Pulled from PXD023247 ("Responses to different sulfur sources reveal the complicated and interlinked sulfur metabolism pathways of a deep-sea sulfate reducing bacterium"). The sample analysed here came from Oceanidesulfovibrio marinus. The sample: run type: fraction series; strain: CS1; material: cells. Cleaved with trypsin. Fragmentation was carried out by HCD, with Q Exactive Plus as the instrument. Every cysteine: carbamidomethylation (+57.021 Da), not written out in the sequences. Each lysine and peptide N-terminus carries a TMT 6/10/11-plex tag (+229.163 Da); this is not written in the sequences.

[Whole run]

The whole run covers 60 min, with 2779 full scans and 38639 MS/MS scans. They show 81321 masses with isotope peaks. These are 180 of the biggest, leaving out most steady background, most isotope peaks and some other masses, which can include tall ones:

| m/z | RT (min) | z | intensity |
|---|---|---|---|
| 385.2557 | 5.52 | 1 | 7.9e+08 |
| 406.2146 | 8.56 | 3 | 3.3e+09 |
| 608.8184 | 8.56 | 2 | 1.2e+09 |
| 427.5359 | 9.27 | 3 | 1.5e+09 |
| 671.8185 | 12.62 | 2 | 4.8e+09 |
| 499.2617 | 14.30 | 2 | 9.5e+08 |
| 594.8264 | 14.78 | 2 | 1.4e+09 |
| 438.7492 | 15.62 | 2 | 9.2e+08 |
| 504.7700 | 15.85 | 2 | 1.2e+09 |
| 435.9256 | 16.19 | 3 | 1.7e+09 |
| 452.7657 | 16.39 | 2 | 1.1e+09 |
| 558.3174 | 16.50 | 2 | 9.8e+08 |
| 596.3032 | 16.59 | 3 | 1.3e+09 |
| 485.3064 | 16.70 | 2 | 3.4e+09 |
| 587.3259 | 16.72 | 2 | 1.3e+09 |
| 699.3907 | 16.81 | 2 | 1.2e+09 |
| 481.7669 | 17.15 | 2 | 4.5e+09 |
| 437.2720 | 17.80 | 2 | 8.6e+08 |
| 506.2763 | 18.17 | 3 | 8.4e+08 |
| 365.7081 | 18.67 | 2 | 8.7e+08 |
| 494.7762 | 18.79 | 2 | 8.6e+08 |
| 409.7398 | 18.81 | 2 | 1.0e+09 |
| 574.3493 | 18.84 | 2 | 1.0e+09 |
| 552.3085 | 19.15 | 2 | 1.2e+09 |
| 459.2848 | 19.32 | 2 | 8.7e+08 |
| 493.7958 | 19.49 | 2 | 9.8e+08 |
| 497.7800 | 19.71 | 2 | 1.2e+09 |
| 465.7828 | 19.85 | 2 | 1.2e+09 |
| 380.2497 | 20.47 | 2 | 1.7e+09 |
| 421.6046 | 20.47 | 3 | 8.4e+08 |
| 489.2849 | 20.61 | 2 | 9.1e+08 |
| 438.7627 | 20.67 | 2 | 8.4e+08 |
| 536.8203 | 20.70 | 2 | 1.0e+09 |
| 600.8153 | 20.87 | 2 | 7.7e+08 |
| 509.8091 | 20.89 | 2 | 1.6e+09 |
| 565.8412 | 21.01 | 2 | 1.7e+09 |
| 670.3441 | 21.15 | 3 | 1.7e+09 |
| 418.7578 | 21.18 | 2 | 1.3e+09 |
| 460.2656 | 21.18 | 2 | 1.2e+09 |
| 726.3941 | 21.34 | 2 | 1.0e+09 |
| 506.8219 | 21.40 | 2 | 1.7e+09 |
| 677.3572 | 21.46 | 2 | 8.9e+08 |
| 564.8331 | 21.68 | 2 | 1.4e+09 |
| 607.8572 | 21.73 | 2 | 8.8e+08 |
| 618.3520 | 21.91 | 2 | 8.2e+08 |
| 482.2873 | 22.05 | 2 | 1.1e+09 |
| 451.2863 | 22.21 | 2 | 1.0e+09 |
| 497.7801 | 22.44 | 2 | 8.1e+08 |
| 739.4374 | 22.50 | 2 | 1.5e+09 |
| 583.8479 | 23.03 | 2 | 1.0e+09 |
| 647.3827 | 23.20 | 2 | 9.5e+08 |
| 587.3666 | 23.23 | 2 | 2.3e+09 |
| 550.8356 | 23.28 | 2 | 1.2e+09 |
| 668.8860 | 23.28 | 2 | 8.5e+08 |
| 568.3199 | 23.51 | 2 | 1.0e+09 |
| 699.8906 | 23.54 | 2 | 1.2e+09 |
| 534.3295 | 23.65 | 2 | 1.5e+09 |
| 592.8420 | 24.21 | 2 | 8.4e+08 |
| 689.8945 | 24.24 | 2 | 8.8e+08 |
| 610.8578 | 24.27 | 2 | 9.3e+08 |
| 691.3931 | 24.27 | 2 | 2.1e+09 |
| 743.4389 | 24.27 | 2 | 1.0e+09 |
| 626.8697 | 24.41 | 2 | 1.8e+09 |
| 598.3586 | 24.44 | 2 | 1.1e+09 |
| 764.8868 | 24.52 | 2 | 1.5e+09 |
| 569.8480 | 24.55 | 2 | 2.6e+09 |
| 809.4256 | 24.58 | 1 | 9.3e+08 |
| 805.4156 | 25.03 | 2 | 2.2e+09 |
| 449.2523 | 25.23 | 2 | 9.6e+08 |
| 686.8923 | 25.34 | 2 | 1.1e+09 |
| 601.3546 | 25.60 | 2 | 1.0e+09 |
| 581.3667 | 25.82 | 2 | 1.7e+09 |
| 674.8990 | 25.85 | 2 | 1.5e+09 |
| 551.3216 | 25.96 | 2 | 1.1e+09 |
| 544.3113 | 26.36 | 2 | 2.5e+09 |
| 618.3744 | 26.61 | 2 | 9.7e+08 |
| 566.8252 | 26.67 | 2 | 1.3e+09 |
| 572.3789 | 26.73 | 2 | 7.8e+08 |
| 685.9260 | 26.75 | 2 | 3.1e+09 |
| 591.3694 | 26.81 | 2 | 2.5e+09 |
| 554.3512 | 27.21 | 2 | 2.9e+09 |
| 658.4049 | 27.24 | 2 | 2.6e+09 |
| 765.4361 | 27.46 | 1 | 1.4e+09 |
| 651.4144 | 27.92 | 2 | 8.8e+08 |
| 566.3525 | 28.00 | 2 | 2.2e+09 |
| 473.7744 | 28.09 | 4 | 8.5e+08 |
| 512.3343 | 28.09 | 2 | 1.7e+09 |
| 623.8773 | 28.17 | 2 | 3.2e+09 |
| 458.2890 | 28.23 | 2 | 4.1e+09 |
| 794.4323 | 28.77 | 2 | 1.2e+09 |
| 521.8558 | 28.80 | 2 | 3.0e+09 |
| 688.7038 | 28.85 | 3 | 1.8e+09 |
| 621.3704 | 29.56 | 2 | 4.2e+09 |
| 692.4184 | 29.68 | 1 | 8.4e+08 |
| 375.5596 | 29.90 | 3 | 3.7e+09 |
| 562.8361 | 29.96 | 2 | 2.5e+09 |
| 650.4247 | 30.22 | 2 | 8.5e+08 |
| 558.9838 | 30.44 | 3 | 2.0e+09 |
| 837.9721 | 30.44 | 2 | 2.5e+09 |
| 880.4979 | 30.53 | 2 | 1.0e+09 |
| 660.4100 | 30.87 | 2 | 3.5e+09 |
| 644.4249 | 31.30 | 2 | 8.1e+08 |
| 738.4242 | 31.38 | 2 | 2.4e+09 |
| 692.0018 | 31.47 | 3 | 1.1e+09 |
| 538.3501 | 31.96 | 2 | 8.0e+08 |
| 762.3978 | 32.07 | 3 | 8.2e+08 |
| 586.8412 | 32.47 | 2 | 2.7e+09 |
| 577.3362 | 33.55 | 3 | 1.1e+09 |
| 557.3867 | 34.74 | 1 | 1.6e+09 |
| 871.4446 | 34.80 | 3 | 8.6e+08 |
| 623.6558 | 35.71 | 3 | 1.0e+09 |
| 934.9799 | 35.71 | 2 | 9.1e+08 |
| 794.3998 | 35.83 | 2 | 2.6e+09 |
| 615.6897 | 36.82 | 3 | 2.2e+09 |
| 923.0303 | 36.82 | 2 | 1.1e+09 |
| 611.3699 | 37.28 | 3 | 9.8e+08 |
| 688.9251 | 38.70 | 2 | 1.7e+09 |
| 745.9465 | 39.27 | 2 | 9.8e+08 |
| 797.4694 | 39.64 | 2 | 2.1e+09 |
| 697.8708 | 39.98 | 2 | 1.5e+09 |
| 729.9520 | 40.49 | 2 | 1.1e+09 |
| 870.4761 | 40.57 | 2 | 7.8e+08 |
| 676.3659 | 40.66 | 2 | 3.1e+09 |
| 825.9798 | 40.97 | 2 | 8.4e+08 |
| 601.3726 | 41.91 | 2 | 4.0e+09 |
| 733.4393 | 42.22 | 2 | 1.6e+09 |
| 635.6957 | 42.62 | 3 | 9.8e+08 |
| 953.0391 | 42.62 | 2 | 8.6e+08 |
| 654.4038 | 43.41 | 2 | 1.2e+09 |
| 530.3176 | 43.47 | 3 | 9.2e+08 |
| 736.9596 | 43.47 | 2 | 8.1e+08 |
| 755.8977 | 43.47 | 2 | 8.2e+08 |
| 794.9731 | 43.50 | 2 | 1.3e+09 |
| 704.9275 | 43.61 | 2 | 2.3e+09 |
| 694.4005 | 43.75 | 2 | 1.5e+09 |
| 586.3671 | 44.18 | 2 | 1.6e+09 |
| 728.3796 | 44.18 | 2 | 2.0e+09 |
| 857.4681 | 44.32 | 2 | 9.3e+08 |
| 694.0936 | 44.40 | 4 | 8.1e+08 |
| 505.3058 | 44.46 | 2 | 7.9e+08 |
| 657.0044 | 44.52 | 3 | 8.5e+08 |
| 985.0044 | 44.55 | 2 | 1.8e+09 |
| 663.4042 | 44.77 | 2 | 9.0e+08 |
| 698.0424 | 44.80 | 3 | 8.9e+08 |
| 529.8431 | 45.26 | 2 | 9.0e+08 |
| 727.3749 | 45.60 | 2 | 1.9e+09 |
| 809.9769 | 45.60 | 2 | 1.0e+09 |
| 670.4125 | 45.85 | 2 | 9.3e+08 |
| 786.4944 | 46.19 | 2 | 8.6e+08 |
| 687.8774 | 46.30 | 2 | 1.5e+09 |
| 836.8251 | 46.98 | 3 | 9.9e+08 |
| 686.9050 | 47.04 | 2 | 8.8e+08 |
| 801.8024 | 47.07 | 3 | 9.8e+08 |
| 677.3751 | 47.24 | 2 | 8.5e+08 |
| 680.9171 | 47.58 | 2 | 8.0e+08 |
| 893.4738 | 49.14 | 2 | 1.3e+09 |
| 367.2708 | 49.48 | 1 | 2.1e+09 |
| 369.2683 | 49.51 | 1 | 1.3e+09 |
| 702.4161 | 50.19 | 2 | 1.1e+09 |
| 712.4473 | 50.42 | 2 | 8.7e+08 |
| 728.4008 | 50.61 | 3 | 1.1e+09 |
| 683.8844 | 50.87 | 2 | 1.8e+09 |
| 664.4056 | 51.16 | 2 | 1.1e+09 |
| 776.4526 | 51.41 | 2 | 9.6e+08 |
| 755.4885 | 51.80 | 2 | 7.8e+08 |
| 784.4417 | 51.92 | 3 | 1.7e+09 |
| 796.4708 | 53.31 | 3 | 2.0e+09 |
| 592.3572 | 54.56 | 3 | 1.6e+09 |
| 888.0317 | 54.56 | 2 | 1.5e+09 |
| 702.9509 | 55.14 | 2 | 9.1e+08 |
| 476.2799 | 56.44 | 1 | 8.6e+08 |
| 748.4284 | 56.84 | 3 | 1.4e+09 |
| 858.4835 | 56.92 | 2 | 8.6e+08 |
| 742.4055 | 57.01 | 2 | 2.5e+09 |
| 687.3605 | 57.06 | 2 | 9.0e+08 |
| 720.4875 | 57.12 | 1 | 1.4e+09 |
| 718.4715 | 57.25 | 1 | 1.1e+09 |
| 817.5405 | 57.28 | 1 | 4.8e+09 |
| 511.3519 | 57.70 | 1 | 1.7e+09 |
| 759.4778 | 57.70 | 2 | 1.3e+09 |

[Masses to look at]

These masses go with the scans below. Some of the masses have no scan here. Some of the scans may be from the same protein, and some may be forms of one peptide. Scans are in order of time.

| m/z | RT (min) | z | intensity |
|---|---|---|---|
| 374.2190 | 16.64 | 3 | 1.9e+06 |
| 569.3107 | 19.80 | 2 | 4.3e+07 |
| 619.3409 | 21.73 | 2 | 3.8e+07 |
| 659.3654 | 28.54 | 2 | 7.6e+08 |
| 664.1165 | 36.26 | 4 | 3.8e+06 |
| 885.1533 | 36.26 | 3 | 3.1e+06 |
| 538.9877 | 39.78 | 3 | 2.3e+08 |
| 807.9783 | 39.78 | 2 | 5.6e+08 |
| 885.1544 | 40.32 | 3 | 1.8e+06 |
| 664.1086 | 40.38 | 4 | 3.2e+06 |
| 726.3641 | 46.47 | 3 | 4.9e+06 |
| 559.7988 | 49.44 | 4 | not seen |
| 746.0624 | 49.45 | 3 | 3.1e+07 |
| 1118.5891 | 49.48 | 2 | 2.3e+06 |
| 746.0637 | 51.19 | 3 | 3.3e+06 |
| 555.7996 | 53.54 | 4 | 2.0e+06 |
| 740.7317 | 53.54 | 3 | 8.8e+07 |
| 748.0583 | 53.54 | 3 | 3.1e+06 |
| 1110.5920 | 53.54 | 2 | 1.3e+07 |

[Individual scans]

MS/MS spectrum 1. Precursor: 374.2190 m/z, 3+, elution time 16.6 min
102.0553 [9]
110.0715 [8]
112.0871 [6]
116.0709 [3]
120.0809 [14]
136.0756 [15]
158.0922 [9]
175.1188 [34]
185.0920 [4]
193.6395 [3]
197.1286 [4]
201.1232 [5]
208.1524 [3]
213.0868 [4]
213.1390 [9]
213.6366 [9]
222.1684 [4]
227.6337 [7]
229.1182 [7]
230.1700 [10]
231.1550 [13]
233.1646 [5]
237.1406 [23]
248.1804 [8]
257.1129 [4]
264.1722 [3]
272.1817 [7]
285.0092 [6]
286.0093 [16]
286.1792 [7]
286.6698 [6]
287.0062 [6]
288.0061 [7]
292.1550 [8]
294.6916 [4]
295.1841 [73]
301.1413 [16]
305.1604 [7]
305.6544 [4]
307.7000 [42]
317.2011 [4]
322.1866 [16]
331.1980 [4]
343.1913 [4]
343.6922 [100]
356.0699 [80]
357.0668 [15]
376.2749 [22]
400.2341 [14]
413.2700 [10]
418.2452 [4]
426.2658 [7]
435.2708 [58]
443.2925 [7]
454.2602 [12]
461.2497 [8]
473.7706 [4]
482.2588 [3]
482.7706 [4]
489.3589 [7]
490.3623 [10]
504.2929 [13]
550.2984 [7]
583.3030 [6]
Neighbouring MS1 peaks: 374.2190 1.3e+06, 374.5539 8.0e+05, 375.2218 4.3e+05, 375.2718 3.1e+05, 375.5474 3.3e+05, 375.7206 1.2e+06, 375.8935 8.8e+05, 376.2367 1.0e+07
Annotation:
- 175.1188: y1
- 322.1866: y2
- 435.2708: y3
- 550.2984: y4
- 193.6395: b1^2
- 443.2925: b2
- 286.1792: b3^2
- 343.6922: b4^2
- 400.2341: b5^2
- 473.7706: b6^2
- 158.0922: y1-NH3
- 305.1604: y2-NH3
- 418.2452: y3-NH3
- 426.2658: b2-NH3
- 213.6366: b2-NH3^2
- 112.0871: imm(R-NH3)
- 120.0809: imm(F)
- 230.1700: whole tag
Matches:
1. RGQN(deam)LFR (very strong)

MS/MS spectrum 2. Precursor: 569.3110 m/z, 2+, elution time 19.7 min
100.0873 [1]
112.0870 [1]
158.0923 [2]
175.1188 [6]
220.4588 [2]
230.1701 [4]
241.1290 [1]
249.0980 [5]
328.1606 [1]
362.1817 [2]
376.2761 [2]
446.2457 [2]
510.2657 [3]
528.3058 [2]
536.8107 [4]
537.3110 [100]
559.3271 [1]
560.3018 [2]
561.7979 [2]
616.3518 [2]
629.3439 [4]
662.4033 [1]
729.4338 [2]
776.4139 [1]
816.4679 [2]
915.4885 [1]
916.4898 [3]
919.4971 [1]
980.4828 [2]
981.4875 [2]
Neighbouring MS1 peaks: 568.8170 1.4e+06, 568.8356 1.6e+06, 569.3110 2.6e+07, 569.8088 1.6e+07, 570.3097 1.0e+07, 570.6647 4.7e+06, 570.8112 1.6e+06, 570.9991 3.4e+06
Annotation:
- 175.1188: y1
- 446.2457: b2
- 559.3271: b3
- 616.3518: b4
- 729.4338: b5
- 816.4679: b6
- 158.0923: y1-NH3
- 537.3110: p-CH4SO^2
- 560.3018: p-H2O^2
- 112.0870: imm(R-NH3)
- 230.1701: whole tag
Matches:
1. SELGLSM(ox)R (strong)

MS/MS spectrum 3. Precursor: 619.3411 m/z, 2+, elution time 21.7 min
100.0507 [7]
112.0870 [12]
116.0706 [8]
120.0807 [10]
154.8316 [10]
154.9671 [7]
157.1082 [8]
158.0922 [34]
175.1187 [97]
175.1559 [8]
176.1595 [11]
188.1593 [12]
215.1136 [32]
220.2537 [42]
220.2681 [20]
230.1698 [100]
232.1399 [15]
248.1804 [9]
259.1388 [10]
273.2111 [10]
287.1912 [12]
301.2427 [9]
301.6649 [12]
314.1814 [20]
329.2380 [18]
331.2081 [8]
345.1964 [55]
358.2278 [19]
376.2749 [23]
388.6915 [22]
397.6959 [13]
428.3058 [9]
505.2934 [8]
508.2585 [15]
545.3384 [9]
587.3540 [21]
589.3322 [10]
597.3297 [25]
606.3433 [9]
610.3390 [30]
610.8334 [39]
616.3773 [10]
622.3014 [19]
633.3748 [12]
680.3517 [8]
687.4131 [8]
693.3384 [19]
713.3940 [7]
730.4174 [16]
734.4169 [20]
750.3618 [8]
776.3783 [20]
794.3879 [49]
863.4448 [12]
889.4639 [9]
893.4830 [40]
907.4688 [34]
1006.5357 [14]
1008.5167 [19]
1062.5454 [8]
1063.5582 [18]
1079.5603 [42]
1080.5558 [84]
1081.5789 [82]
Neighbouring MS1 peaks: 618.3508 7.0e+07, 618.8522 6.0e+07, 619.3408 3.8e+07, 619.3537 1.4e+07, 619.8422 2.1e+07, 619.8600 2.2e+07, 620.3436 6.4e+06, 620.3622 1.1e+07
Annotation:
- 175.1187: y1
- 232.1399: y2
- 331.2081: y3
- 545.3384: y5
- 616.3773: y6
- 730.4174: y7
- 893.4830: y8
- 345.1964: b1
- 508.2585: b2
- 622.3014: b3
- 693.3384: b4
- 794.3879: b5
- 907.4688: b6
- 1006.5357: b7
- 1063.5582: b8
- 157.1082: y1-H2O
- 158.0922: y1-NH3
- 215.1136: y2-NH3
- 314.1814: y3-NH3
- 713.3940: y7-NH3
- 776.3783: b5-H2O
- 889.4639: b6-H2O
- 610.3390: p-H2O^2
- 112.0870: imm(R-NH3)
- 230.1698: whole tag
Matches:
1. DYNATIVGR (very strong)
Likely co-fragmented peptide: GAFTGAEK, charge 2, m/z 619.86; its peaks: b2 358.2278, y1 376.2749, b3 505.2934, b4 606.3433, y4 633.3748, b7 863.4448

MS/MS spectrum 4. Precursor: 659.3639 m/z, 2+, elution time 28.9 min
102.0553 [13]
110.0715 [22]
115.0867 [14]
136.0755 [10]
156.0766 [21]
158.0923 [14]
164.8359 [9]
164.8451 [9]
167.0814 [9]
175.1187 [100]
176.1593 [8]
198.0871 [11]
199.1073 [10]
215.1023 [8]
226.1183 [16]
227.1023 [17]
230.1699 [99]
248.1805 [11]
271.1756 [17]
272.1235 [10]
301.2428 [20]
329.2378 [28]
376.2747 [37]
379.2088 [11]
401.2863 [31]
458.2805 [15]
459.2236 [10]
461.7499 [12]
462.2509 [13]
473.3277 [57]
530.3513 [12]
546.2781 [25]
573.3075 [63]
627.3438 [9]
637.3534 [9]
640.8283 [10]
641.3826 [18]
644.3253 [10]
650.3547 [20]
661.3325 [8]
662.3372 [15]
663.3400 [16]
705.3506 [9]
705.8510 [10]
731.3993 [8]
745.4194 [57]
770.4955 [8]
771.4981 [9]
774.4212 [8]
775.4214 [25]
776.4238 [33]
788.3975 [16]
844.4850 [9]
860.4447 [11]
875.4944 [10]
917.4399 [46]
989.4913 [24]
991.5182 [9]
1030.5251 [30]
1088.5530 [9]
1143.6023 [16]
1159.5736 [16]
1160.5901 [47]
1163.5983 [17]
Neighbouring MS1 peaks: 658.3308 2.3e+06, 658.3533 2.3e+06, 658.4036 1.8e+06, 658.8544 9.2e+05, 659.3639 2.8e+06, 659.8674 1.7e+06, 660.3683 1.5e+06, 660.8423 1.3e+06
Annotation:
- 175.1187: y1
- 401.2863: y3
- 745.4194: y6
- 860.4447: y7
- 989.4913: y8
- 329.2378: b1
- 458.2805: b2
- 573.3075: b3
- 788.3975: b5
- 917.4399: b6
- 1030.5251: b7
- 1143.6023: b8
- 158.0923: y1-NH3
- 271.1756: y2-NH3
- 627.3438: y5-NH3
- 301.2428: a1
- 650.3547: p-H2O^2
- 102.0553: imm(E)
- 230.1699: whole tag
Matches:
1. VEDTNELLR (very strong)

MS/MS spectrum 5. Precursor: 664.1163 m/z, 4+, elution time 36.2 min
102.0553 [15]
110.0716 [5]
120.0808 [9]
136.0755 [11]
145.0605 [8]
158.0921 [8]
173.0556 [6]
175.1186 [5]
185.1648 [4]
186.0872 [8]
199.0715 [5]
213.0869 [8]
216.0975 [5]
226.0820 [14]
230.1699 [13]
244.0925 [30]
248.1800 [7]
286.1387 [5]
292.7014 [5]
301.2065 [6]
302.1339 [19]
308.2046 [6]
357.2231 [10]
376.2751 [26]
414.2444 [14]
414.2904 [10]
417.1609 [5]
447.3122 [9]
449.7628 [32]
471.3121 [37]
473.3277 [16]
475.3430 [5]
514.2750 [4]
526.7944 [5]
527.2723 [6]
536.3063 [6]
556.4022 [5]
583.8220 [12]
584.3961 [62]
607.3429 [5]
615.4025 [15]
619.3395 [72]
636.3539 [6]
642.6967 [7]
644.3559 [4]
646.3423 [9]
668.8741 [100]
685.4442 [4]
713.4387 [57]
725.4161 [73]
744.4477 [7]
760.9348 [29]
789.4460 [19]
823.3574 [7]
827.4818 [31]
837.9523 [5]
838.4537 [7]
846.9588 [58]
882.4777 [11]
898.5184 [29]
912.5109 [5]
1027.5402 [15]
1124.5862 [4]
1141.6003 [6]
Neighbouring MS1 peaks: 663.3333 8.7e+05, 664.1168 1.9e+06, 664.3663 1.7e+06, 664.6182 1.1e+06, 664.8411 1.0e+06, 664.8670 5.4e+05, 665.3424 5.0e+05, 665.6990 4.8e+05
Annotation:
- 376.2751: y1
- 447.3122: y2
- 615.4025: y4
- 308.2046: y4^2
- 744.4477: y5
- 449.7628: y7^2
- 301.2065: b1
- 414.2904: b2
- 471.3121: b3
- 584.3961: b4
- 713.4387: b5
- 827.4818: b6
- 898.5184: b7
- 1027.5402: y8-H2O
- 514.2750: y8-H2O^2
- 556.4022: a4
- 685.4442: a5
- 102.0553: imm(E)
- 230.1699: whole tag
Matches:
1. ALGLENANGALVANAM(ox)PGEPAAK (very strong)

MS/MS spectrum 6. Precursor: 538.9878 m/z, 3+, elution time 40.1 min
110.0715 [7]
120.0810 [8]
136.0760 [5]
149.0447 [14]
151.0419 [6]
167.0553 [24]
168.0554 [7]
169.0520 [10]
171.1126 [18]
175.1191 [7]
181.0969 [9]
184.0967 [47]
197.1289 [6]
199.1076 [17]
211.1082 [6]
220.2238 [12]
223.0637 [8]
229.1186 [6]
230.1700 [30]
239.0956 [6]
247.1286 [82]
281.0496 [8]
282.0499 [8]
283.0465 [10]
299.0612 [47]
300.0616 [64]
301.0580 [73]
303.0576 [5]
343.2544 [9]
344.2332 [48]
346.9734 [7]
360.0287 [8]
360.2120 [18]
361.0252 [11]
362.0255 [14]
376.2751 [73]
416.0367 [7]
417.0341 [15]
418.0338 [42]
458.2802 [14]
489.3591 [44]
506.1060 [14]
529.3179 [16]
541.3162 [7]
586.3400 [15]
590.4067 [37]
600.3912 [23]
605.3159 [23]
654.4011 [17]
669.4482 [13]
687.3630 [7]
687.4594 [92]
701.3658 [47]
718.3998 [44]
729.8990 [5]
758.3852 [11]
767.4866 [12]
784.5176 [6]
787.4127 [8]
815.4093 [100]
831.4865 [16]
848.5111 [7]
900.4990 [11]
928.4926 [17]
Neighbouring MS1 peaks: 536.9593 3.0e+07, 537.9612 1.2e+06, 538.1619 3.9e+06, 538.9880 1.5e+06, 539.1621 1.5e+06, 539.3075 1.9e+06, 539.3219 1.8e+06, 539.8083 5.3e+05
Annotation:
- 376.2751: y1
- 489.3591: y2
- 590.4067: y3
- 687.4594: y4
- 344.2332: y4^2
- 343.2544: b1
- 458.2802: b2
- 529.3179: b3
- 586.3400: b4
- 701.3658: b5
- 815.4093: b6
- 928.4926: b7
- 669.4482: y4-H2O
- 787.4127: a6
- 900.4990: a7
- 230.1700: whole tag
Matches:
1. IDAGDNLPTLK (very strong)

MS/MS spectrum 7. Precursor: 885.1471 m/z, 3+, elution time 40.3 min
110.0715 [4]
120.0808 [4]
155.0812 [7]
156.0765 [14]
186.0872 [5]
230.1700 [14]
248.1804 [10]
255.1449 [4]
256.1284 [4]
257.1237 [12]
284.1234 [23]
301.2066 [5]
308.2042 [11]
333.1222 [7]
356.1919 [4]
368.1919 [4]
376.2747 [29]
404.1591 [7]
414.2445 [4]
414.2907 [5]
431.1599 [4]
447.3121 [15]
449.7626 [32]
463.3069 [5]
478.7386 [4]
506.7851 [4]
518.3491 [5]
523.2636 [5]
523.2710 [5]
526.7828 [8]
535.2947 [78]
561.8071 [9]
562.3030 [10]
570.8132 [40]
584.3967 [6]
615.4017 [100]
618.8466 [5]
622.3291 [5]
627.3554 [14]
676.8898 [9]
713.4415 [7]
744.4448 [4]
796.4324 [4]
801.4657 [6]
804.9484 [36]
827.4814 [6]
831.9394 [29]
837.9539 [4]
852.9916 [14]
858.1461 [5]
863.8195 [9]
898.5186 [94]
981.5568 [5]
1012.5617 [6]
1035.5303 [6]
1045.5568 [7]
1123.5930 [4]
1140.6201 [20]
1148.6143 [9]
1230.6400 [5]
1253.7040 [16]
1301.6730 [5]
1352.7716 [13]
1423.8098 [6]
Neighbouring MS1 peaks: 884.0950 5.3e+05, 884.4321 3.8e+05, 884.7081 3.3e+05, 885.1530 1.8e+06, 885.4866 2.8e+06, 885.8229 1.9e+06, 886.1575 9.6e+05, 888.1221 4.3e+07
The same neutral mass as scan 5, in a different charge state, but 4 min later. The peaks in common include that scan's b6, b7, y1, y2, y4, y4^2, y5 and y7^2.
Annotation:
- 376.2747: y1
- 447.3121: y2
- 518.3491: y3
- 615.4017: y4
- 308.2042: y4^2
- 744.4448: y5
- 801.4657: y6
- 449.7626: y7^2
- 1045.5568: y8
- 1230.6400: y10
- 1301.6730: y11
- 1035.5303: y19^2
- 301.2066: b1
- 414.2907: b2
- 584.3967: b4
- 713.4415: b5
- 827.4814: b6
- 898.5186: b7
- 1012.5617: b8
- 1140.6201: b10
- 1253.7040: b11
- 1352.7716: b12
- 1423.8098: b13
- 981.5568: y8-CH4SO
- 1123.5930: b10-NH3
- 863.8195: p-CH4SO^3
- 155.0812: int PG
- 186.0872: int NA
- 257.1237: int ANA
- 284.1234: int PGE
- 333.1222: int NAM(ox)
- 356.1919: int NGAL
- 404.1591: int ANAM(ox)
- 431.1599: int M(ox)PGE
- 230.1700: whole tag
Matches:
1. ALGLENANGALVANAM(ox)PGEPAAK (strong)

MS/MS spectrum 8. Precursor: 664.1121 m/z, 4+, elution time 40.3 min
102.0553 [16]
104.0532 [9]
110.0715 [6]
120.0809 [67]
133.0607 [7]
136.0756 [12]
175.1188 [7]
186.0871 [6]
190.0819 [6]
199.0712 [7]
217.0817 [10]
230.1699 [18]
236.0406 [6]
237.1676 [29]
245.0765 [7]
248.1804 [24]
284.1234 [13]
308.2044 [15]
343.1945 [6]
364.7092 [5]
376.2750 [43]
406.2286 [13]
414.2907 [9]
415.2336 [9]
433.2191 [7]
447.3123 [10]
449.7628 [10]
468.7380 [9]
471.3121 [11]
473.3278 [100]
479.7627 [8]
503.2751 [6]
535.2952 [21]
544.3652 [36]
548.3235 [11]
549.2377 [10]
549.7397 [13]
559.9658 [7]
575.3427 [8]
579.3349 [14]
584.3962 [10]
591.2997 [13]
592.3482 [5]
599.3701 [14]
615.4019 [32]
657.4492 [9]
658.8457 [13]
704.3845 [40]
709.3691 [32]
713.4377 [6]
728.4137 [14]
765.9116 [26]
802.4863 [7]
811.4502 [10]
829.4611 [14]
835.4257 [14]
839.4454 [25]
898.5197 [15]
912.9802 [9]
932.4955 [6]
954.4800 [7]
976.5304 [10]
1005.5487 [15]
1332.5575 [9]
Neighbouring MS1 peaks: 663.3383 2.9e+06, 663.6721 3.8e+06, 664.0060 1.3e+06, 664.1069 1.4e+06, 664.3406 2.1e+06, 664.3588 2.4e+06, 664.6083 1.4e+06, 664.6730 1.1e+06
Same neutral mass as scan 7, in a different charge state and at about the same time. Shared peaks include that scan's b4, b5, b7, y1, y2, y4, y4^2 and y7^2.
Annotation:
- 376.2750: y1
- 447.3123: y2
- 615.4019: y4
- 308.2044: y4^2
- 449.7628: y7^2
- 414.2907: b2
- 471.3121: b3
- 584.3962: b4
- 713.4377: b5
- 898.5197: b7
- 102.0553: imm(E)
- 104.0532: imm(M)
- 230.1699: whole tag
Matches:
1. ALGLENANGALVANAM(ox)PGEPAAK (strong)

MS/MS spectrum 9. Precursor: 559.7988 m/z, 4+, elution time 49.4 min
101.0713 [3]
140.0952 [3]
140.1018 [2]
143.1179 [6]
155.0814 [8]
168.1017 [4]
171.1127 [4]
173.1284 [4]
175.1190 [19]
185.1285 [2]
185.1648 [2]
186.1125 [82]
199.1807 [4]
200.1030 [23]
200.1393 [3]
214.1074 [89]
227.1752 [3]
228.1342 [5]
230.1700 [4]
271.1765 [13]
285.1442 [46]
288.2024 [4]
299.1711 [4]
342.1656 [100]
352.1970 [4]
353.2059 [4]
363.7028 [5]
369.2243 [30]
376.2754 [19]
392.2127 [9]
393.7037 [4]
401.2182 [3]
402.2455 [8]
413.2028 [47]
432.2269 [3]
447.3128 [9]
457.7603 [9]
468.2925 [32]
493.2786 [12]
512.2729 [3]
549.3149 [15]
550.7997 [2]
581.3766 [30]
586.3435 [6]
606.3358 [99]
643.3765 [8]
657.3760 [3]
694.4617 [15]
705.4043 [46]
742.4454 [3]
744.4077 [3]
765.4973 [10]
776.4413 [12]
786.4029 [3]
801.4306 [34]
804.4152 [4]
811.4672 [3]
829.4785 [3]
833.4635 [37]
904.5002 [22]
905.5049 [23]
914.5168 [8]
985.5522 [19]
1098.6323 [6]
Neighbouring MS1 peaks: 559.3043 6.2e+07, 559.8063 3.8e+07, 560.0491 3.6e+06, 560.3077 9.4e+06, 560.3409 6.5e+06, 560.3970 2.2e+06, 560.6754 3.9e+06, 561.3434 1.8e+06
Annotation:
- 376.2754: y1
- 447.3128: y2
- 643.3765: b4
- 742.4454: b5
- 829.4785: b6
- 811.4672: b6-H2O
- 101.0713: imm(Q)
- 230.1700: whole tag
Matches:
1. GWLGVSIQNLDDDM(ox)AK (strong)
Likely co-fragmented peptide: LNEASGLALIVPPR, charge 3, m/z 560.34; its peaks: y1 175.1190, y3 369.2243, y4 468.2925, y5 581.3766, b3 586.3435, b4 657.3760, y6 694.4617, b5 744.4077, y7 765.4973, b6 801.4306, b7 914.5168, b8 985.5522, b9 1098.6323

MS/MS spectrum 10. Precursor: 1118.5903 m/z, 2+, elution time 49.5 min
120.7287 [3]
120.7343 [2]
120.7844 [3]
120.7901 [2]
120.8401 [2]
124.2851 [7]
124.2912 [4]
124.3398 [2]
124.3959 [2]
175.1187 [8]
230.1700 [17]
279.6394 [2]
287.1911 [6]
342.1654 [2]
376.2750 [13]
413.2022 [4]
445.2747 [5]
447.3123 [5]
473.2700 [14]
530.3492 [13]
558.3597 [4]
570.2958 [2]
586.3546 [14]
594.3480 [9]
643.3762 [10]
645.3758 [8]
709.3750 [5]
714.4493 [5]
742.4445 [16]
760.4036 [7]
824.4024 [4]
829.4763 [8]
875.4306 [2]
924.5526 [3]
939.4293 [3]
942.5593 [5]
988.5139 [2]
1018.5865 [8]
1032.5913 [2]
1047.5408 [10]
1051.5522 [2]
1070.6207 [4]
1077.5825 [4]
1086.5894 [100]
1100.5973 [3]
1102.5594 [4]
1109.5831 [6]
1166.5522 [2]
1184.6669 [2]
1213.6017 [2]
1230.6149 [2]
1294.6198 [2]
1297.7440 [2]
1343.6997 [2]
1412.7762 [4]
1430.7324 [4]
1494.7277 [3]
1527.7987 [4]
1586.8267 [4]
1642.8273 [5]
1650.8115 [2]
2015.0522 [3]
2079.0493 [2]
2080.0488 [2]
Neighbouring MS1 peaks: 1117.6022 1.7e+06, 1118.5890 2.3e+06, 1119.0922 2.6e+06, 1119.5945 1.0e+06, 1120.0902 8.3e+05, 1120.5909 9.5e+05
The same neutral mass as scan 9, in a different charge state and at about the same time. Recurring here: scan 9's b4, b5, b6, y1 and y2.
Annotation:
- 376.2750: y1
- 447.3123: y2
- 594.3480: y3
- 709.3750: y4
- 824.4024: y5
- 939.4293: y6
- 1166.5522: y8
- 1294.6198: y9
- 1494.7277: y11
- 1650.8115: y13
- 287.1911: b1
- 473.2700: b2
- 586.3546: b3
- 643.3762: b4
- 742.4445: b5
- 829.4763: b6
- 942.5593: b7
- 1070.6207: b8
- 1184.6669: b9
- 1297.7440: b10
- 1412.7762: b11
- 1527.7987: b12
- 1642.8273: b13
- 530.3492: y3-CH4SO
- 645.3758: y4-CH4SO
- 760.4036: y5-CH4SO
- 875.4306: y6-CH4SO
- 988.5139: y7-CH4SO
- 1102.5594: y8-CH4SO
- 1230.6149: y9-CH4SO
- 1343.6997: y10-CH4SO
- 1430.7324: y11-CH4SO
- 1586.8267: y13-CH4SO
- 924.5526: b7-H2O
- 445.2747: a2
- 558.3597: a3
- 714.4493: a5
- 1086.5894: p-CH4SO^2
- 1109.5831: p-H2O^2
- 230.1700: whole tag
Matches:
1. GWLGVSIQNLDDDM(ox)AK (very strong)

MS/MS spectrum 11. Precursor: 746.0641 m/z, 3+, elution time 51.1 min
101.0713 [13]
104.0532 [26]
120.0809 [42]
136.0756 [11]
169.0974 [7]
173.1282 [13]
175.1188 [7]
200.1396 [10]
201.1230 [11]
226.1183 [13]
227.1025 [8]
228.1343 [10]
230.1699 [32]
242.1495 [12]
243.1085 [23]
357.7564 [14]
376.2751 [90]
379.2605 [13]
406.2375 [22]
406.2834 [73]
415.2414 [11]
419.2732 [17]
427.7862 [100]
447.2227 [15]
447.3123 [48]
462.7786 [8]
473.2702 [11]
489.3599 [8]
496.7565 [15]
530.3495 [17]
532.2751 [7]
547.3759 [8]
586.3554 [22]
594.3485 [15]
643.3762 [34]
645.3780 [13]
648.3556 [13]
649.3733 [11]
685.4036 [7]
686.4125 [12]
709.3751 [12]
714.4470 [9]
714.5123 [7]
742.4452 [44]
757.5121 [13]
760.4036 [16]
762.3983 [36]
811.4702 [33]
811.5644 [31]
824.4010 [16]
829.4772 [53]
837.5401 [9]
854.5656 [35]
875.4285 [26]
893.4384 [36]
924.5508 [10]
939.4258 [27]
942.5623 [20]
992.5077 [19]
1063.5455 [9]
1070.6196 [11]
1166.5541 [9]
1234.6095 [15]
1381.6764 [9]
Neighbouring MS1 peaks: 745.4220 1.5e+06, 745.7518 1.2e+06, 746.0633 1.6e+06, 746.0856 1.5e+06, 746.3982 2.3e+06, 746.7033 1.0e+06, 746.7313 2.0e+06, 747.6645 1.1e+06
Same neutral mass as scan 9, in a different charge state, but 2 min later. Shared peaks include that scan's b4, b5, b6, y1 and y2.
Annotation:
- 376.2751: y1
- 447.3123: y2
- 594.3485: y3
- 709.3751: y4
- 824.4010: y5
- 939.4258: y6
- 1166.5541: y8
- 473.2702: b2
- 586.3554: b3
- 643.3762: b4
- 742.4452: b5
- 829.4772: b6
- 942.5623: b7
- 1070.6196: b8
- 530.3495: y3-CH4SO
- 645.3780: y4-CH4SO
- 760.4036: y5-CH4SO
- 875.4285: y6-CH4SO
- 811.4702: b6-H2O
- 924.5508: b7-H2O
- 714.4470: a5
- 101.0713: imm(Q)
- 104.0532: imm(M)
- 230.1699: whole tag
Matches:
1. GWLGVSIQNLDDDM(ox)AK (very strong)

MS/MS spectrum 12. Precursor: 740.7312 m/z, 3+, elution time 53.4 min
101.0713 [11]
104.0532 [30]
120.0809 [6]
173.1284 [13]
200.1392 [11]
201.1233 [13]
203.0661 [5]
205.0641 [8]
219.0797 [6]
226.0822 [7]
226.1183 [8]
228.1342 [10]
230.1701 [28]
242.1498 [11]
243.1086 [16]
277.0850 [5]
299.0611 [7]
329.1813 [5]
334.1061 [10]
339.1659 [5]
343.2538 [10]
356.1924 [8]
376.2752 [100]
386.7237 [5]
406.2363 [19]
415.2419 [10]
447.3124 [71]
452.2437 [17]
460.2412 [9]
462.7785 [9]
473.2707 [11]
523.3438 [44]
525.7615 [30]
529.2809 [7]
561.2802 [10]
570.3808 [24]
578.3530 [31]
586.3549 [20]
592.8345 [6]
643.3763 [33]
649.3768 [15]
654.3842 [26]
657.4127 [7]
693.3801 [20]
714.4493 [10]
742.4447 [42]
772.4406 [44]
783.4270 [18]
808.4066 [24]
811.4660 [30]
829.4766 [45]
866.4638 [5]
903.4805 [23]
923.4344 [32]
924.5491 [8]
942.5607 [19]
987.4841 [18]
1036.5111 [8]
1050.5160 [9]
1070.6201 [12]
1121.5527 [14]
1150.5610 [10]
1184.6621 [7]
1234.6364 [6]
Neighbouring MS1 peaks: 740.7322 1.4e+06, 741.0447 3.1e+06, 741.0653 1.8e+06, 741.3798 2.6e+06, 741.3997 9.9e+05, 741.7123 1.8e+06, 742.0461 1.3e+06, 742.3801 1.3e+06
Relative to scan 10, this peptide measures about 15.99 Da lighter. The peaks in common include scan 10's b4, b5, b6, b7, b8, b9, y1 and y2. Moved by the same mass: that scan's y3 to 578.3530, y4 to 693.3801, y5 to 808.4066, y6 to 923.4344, y8 to 1150.5610.
Annotation:
- 376.2752: y1
- 447.3124: y2
- 578.3530: y3
- 693.3801: y4
- 808.4066: y5
- 923.4344: y6
- 1036.5111: y7
- 1150.5610: y8
- 473.2707: b2
- 586.3549: b3
- 643.3763: b4
- 742.4447: b5
- 829.4766: b6
- 942.5607: b7
- 1070.6201: b8
- 1184.6621: b9
- 811.4660: b6-H2O
- 924.5491: b7-H2O
- 714.4493: a5
- 173.1284: int SI-CO
- 200.1392: int NL-CO
- 201.1233: int SI
- 228.1342: int NL
- 242.1498: int IQ
- 243.1086: int QN
- 329.1813: int SIQ
- 356.1924: int IQN
- 101.0713: imm(Q)
- 104.0532: imm(M)
- 230.1701: whole tag
Matches:
1. GWLGVSIQNLDDDMAK (very strong)
Likely co-fragmented peptide: IAGVSDMM(ox)ALGM(ox)EMFK, charge 3, m/z 741.05; its peaks: y2 523.3438, b4 570.3808, y3 654.3842, b5 657.4127, b6 772.4406, y4 783.4270, b7 903.4805, y6 987.4841, b8 1050.5160, b9 1121.5527, b10 1234.6364

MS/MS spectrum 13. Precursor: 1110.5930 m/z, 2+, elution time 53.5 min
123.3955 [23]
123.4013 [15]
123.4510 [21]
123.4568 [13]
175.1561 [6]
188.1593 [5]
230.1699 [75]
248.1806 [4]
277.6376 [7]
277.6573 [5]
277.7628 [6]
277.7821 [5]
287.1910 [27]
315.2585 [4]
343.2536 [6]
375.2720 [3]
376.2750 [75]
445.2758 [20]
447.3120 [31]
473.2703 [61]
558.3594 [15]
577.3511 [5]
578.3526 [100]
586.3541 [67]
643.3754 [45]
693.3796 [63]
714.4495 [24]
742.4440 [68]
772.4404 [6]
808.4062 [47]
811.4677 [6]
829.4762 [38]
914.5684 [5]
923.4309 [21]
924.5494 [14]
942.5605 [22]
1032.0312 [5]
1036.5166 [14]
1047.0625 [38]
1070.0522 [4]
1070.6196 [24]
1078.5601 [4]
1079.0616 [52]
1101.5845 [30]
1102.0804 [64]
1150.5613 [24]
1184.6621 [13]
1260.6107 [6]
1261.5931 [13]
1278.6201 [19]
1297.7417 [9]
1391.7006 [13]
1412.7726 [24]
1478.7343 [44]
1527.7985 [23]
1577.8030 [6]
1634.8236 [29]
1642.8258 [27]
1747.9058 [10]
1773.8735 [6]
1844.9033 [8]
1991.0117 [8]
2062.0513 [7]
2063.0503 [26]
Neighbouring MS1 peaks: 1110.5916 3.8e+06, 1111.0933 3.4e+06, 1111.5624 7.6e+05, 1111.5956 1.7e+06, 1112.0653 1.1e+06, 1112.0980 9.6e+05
The same neutral mass as scan 12, at another charge and at about the same time. Recurring here: scan 12's y1, y2, y3, y4, y5, y6, y7 and y8.
Annotation:
- 376.2750: y1
- 447.3120: y2
- 578.3526: y3
- 693.3796: y4
- 808.4062: y5
- 923.4309: y6
- 1036.5166: y7
- 1150.5613: y8
- 1278.6201: y9
- 1391.7006: y10
- 1478.7343: y11
- 1577.8030: y12
- 1634.8236: y13
- 1747.9058: y14
- 287.1910: b1
- 473.2703: b2
- 586.3541: b3
- 643.3754: b4
- 742.4440: b5
- 829.4762: b6
- 942.5605: b7
- 1070.6196: b8
- 1184.6621: b9
- 1297.7417: b10
- 1412.7726: b11
- 1527.7985: b12
- 1642.8258: b13
- 1773.8735: b14
- 1844.9033: b15
- 1260.6107: y9-H2O
- 1261.5931: y9-NH3
- 811.4677: b6-H2O
- 924.5494: b7-H2O
- 445.2758: a2
- 558.3594: a3
- 714.4495: a5
- 914.5684: a7
- 1101.5845: p-H2O^2
- 1102.0804: p-NH3^2
- 230.1699: whole tag
Matches:
1. GWLGVSIQNLDDDMAK (very strong)

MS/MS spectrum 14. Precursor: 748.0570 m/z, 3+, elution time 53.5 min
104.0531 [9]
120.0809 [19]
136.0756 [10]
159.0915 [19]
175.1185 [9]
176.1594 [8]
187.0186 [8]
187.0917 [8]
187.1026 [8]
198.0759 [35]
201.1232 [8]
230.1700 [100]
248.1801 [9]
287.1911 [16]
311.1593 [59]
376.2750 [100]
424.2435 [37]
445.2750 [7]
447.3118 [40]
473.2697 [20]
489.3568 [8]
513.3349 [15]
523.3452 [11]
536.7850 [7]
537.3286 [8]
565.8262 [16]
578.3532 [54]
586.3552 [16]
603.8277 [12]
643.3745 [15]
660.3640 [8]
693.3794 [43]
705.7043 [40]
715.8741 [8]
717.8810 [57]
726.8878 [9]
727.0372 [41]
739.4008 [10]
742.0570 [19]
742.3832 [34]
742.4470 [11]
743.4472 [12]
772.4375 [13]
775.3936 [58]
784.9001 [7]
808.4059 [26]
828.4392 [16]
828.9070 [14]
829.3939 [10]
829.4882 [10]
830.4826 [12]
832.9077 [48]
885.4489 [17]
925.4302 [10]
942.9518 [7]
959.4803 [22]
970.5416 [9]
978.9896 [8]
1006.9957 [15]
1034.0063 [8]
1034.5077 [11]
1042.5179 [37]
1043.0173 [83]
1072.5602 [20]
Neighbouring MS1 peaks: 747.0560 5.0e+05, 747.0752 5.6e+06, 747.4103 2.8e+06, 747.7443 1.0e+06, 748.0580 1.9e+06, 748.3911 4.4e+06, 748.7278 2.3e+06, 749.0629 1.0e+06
Against scan 12, the neutral mass is about 21.98 Da heavier. The peaks in common include scan 12's b3, b4, b5, y1, y2, y3, y4 and y5.
Annotation:
- 376.2750: y1
- 447.3118: y2
- 578.3532: y3
- 693.3794: y4
- 808.4059: y5
- 828.9070: y13^2
- 885.4489: y14^2
- 287.1911: b1
- 473.2697: b2
- 586.3552: b3
- 643.3745: b4
- 742.4470: b5
- 445.2750: a2
- 742.0570: p-H2O^3
- 742.3832: p-NH3^3
- 104.0531: imm(M)
- 159.0915: imm(W)
- 230.1700: whole tag
Matches:
1. GWLGVSIQNLDDDMAK with a sodium ion in place of a proton (+21.982 Da) (unlocalised) (strong)

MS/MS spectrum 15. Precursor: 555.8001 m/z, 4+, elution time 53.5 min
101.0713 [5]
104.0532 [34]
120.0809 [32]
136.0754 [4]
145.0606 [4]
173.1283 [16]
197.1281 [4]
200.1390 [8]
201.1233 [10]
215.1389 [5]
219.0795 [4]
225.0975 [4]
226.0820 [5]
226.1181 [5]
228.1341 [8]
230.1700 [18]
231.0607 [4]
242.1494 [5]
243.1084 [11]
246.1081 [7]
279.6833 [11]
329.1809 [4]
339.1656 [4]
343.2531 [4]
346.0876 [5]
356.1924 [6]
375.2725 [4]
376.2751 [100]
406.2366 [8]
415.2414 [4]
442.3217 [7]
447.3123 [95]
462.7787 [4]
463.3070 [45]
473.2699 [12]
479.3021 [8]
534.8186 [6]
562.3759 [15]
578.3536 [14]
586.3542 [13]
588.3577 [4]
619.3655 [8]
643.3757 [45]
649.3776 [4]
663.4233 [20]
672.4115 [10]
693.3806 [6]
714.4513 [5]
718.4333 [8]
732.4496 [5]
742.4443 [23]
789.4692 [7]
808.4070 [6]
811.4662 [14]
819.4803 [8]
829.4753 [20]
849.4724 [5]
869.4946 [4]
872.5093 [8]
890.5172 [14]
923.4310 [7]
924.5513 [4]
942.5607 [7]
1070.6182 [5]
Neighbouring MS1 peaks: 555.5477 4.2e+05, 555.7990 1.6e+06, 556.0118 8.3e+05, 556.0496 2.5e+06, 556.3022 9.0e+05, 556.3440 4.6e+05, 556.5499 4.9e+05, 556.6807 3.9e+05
The same neutral mass as scan 13, in a different charge state and at about the same time. The peaks in common include scan 13's b7, b8, y1, y2, y3, y4, y5 and y6.
Annotation:
- 376.2751: y1
- 447.3123: y2
- 578.3536: y3
- 693.3806: y4
- 808.4070: y5
- 923.4310: y6
- 473.2699: b2
- 586.3542: b3
- 643.3757: b4
- 742.4443: b5
- 829.4753: b6
- 942.5607: b7
- 1070.6182: b8
- 811.4662: b6-H2O
- 924.5513: b7-H2O
- 714.4513: a5
- 173.1283: int SI-CO
- 200.1390: int NL-CO
- 201.1233: int SI
- 228.1341: int NL
- 231.0607: int DD
- 242.1494: int IQ
- 243.1084: int QN
- 329.1809: int SIQ
- 346.0876: int DDD
- 356.1924: int IQN
- 101.0713: imm(Q)
- 104.0532: imm(M)
- 230.1700: whole tag
Matches:
1. GWLGVSIQNLDDDMAK (very strong)

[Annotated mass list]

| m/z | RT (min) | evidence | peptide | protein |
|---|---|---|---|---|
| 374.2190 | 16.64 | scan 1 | RGQN(deam)LFR | Probable periplasmic serine endoprotease DegP-like (A0A6P1ZI47) |
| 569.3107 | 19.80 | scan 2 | SELGLSM(ox)R | Probable periplasmic serine endoprotease DegP-like (A0A6P1ZI47) |
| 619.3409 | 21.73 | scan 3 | DYNATIVGR | Probable periplasmic serine endoprotease DegP-like (A0A6P1ZI47) |
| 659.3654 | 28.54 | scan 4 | VEDTNELLR | Probable periplasmic serine endoprotease DegP-like (A0A6P1ZI47) |
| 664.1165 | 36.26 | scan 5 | ALGLENANGALVANAM(ox)PGEPAAK | Probable periplasmic serine endoprotease DegP-like (A0A6P1ZI47) |
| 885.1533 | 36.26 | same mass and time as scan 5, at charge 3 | ALGLENANGALVANAM(ox)PGEPAAK | Probable periplasmic serine endoprotease DegP-like (A0A6P1ZI47) |
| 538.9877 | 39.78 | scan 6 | IDAGDNLPTLK | Probable periplasmic serine endoprotease DegP-like (A0A6P1ZI47) |
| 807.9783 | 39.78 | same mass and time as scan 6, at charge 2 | IDAGDNLPTLK | Probable periplasmic serine endoprotease DegP-like (A0A6P1ZI47) |
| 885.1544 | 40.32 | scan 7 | ALGLENANGALVANAM(ox)PGEPAAK | Probable periplasmic serine endoprotease DegP-like (A0A6P1ZI47) |
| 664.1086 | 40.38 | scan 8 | ALGLENANGALVANAM(ox)PGEPAAK | Probable periplasmic serine endoprotease DegP-like (A0A6P1ZI47) |
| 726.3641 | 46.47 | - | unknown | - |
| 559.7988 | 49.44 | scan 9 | GWLGVSIQNLDDDM(ox)AK | Probable periplasmic serine endoprotease DegP-like (A0A6P1ZI47) |
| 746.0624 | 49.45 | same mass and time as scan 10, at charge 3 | GWLGVSIQNLDDDM(ox)AK | Probable periplasmic serine endoprotease DegP-like (A0A6P1ZI47) |
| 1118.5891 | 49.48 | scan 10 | GWLGVSIQNLDDDM(ox)AK | Probable periplasmic serine endoprotease DegP-like (A0A6P1ZI47) |
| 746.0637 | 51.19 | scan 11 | GWLGVSIQNLDDDM(ox)AK | Probable periplasmic serine endoprotease DegP-like (A0A6P1ZI47) |
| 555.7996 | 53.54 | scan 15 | GWLGVSIQNLDDDMAK | Probable periplasmic serine endoprotease DegP-like (A0A6P1ZI47) |
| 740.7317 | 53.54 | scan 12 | GWLGVSIQNLDDDMAK | Probable periplasmic serine endoprotease DegP-like (A0A6P1ZI47) |
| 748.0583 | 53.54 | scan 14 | GWLGVSIQNLDDDMAK and a sodium ion in place of a proton (+21.982 Da), position not fixed by the fragments | Probable periplasmic serine endoprotease DegP-like (A0A6P1ZI47) |
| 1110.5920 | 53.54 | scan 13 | GWLGVSIQNLDDDMAK | Probable periplasmic serine endoprotease DegP-like (A0A6P1ZI47) |

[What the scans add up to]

- Scans 1, 2, 3, 4, 5, 6, 7, 8, 9, 10, 11, 12, 13, 14 and 15: 7 peptides of Probable periplasmic serine endoprotease DegP-like (DQK91_11640, A0A6P1ZI47). These scans cover residues 130-138, 149-159, 267-305, 322-330, 382-389 and 464-470 of its 476 residues.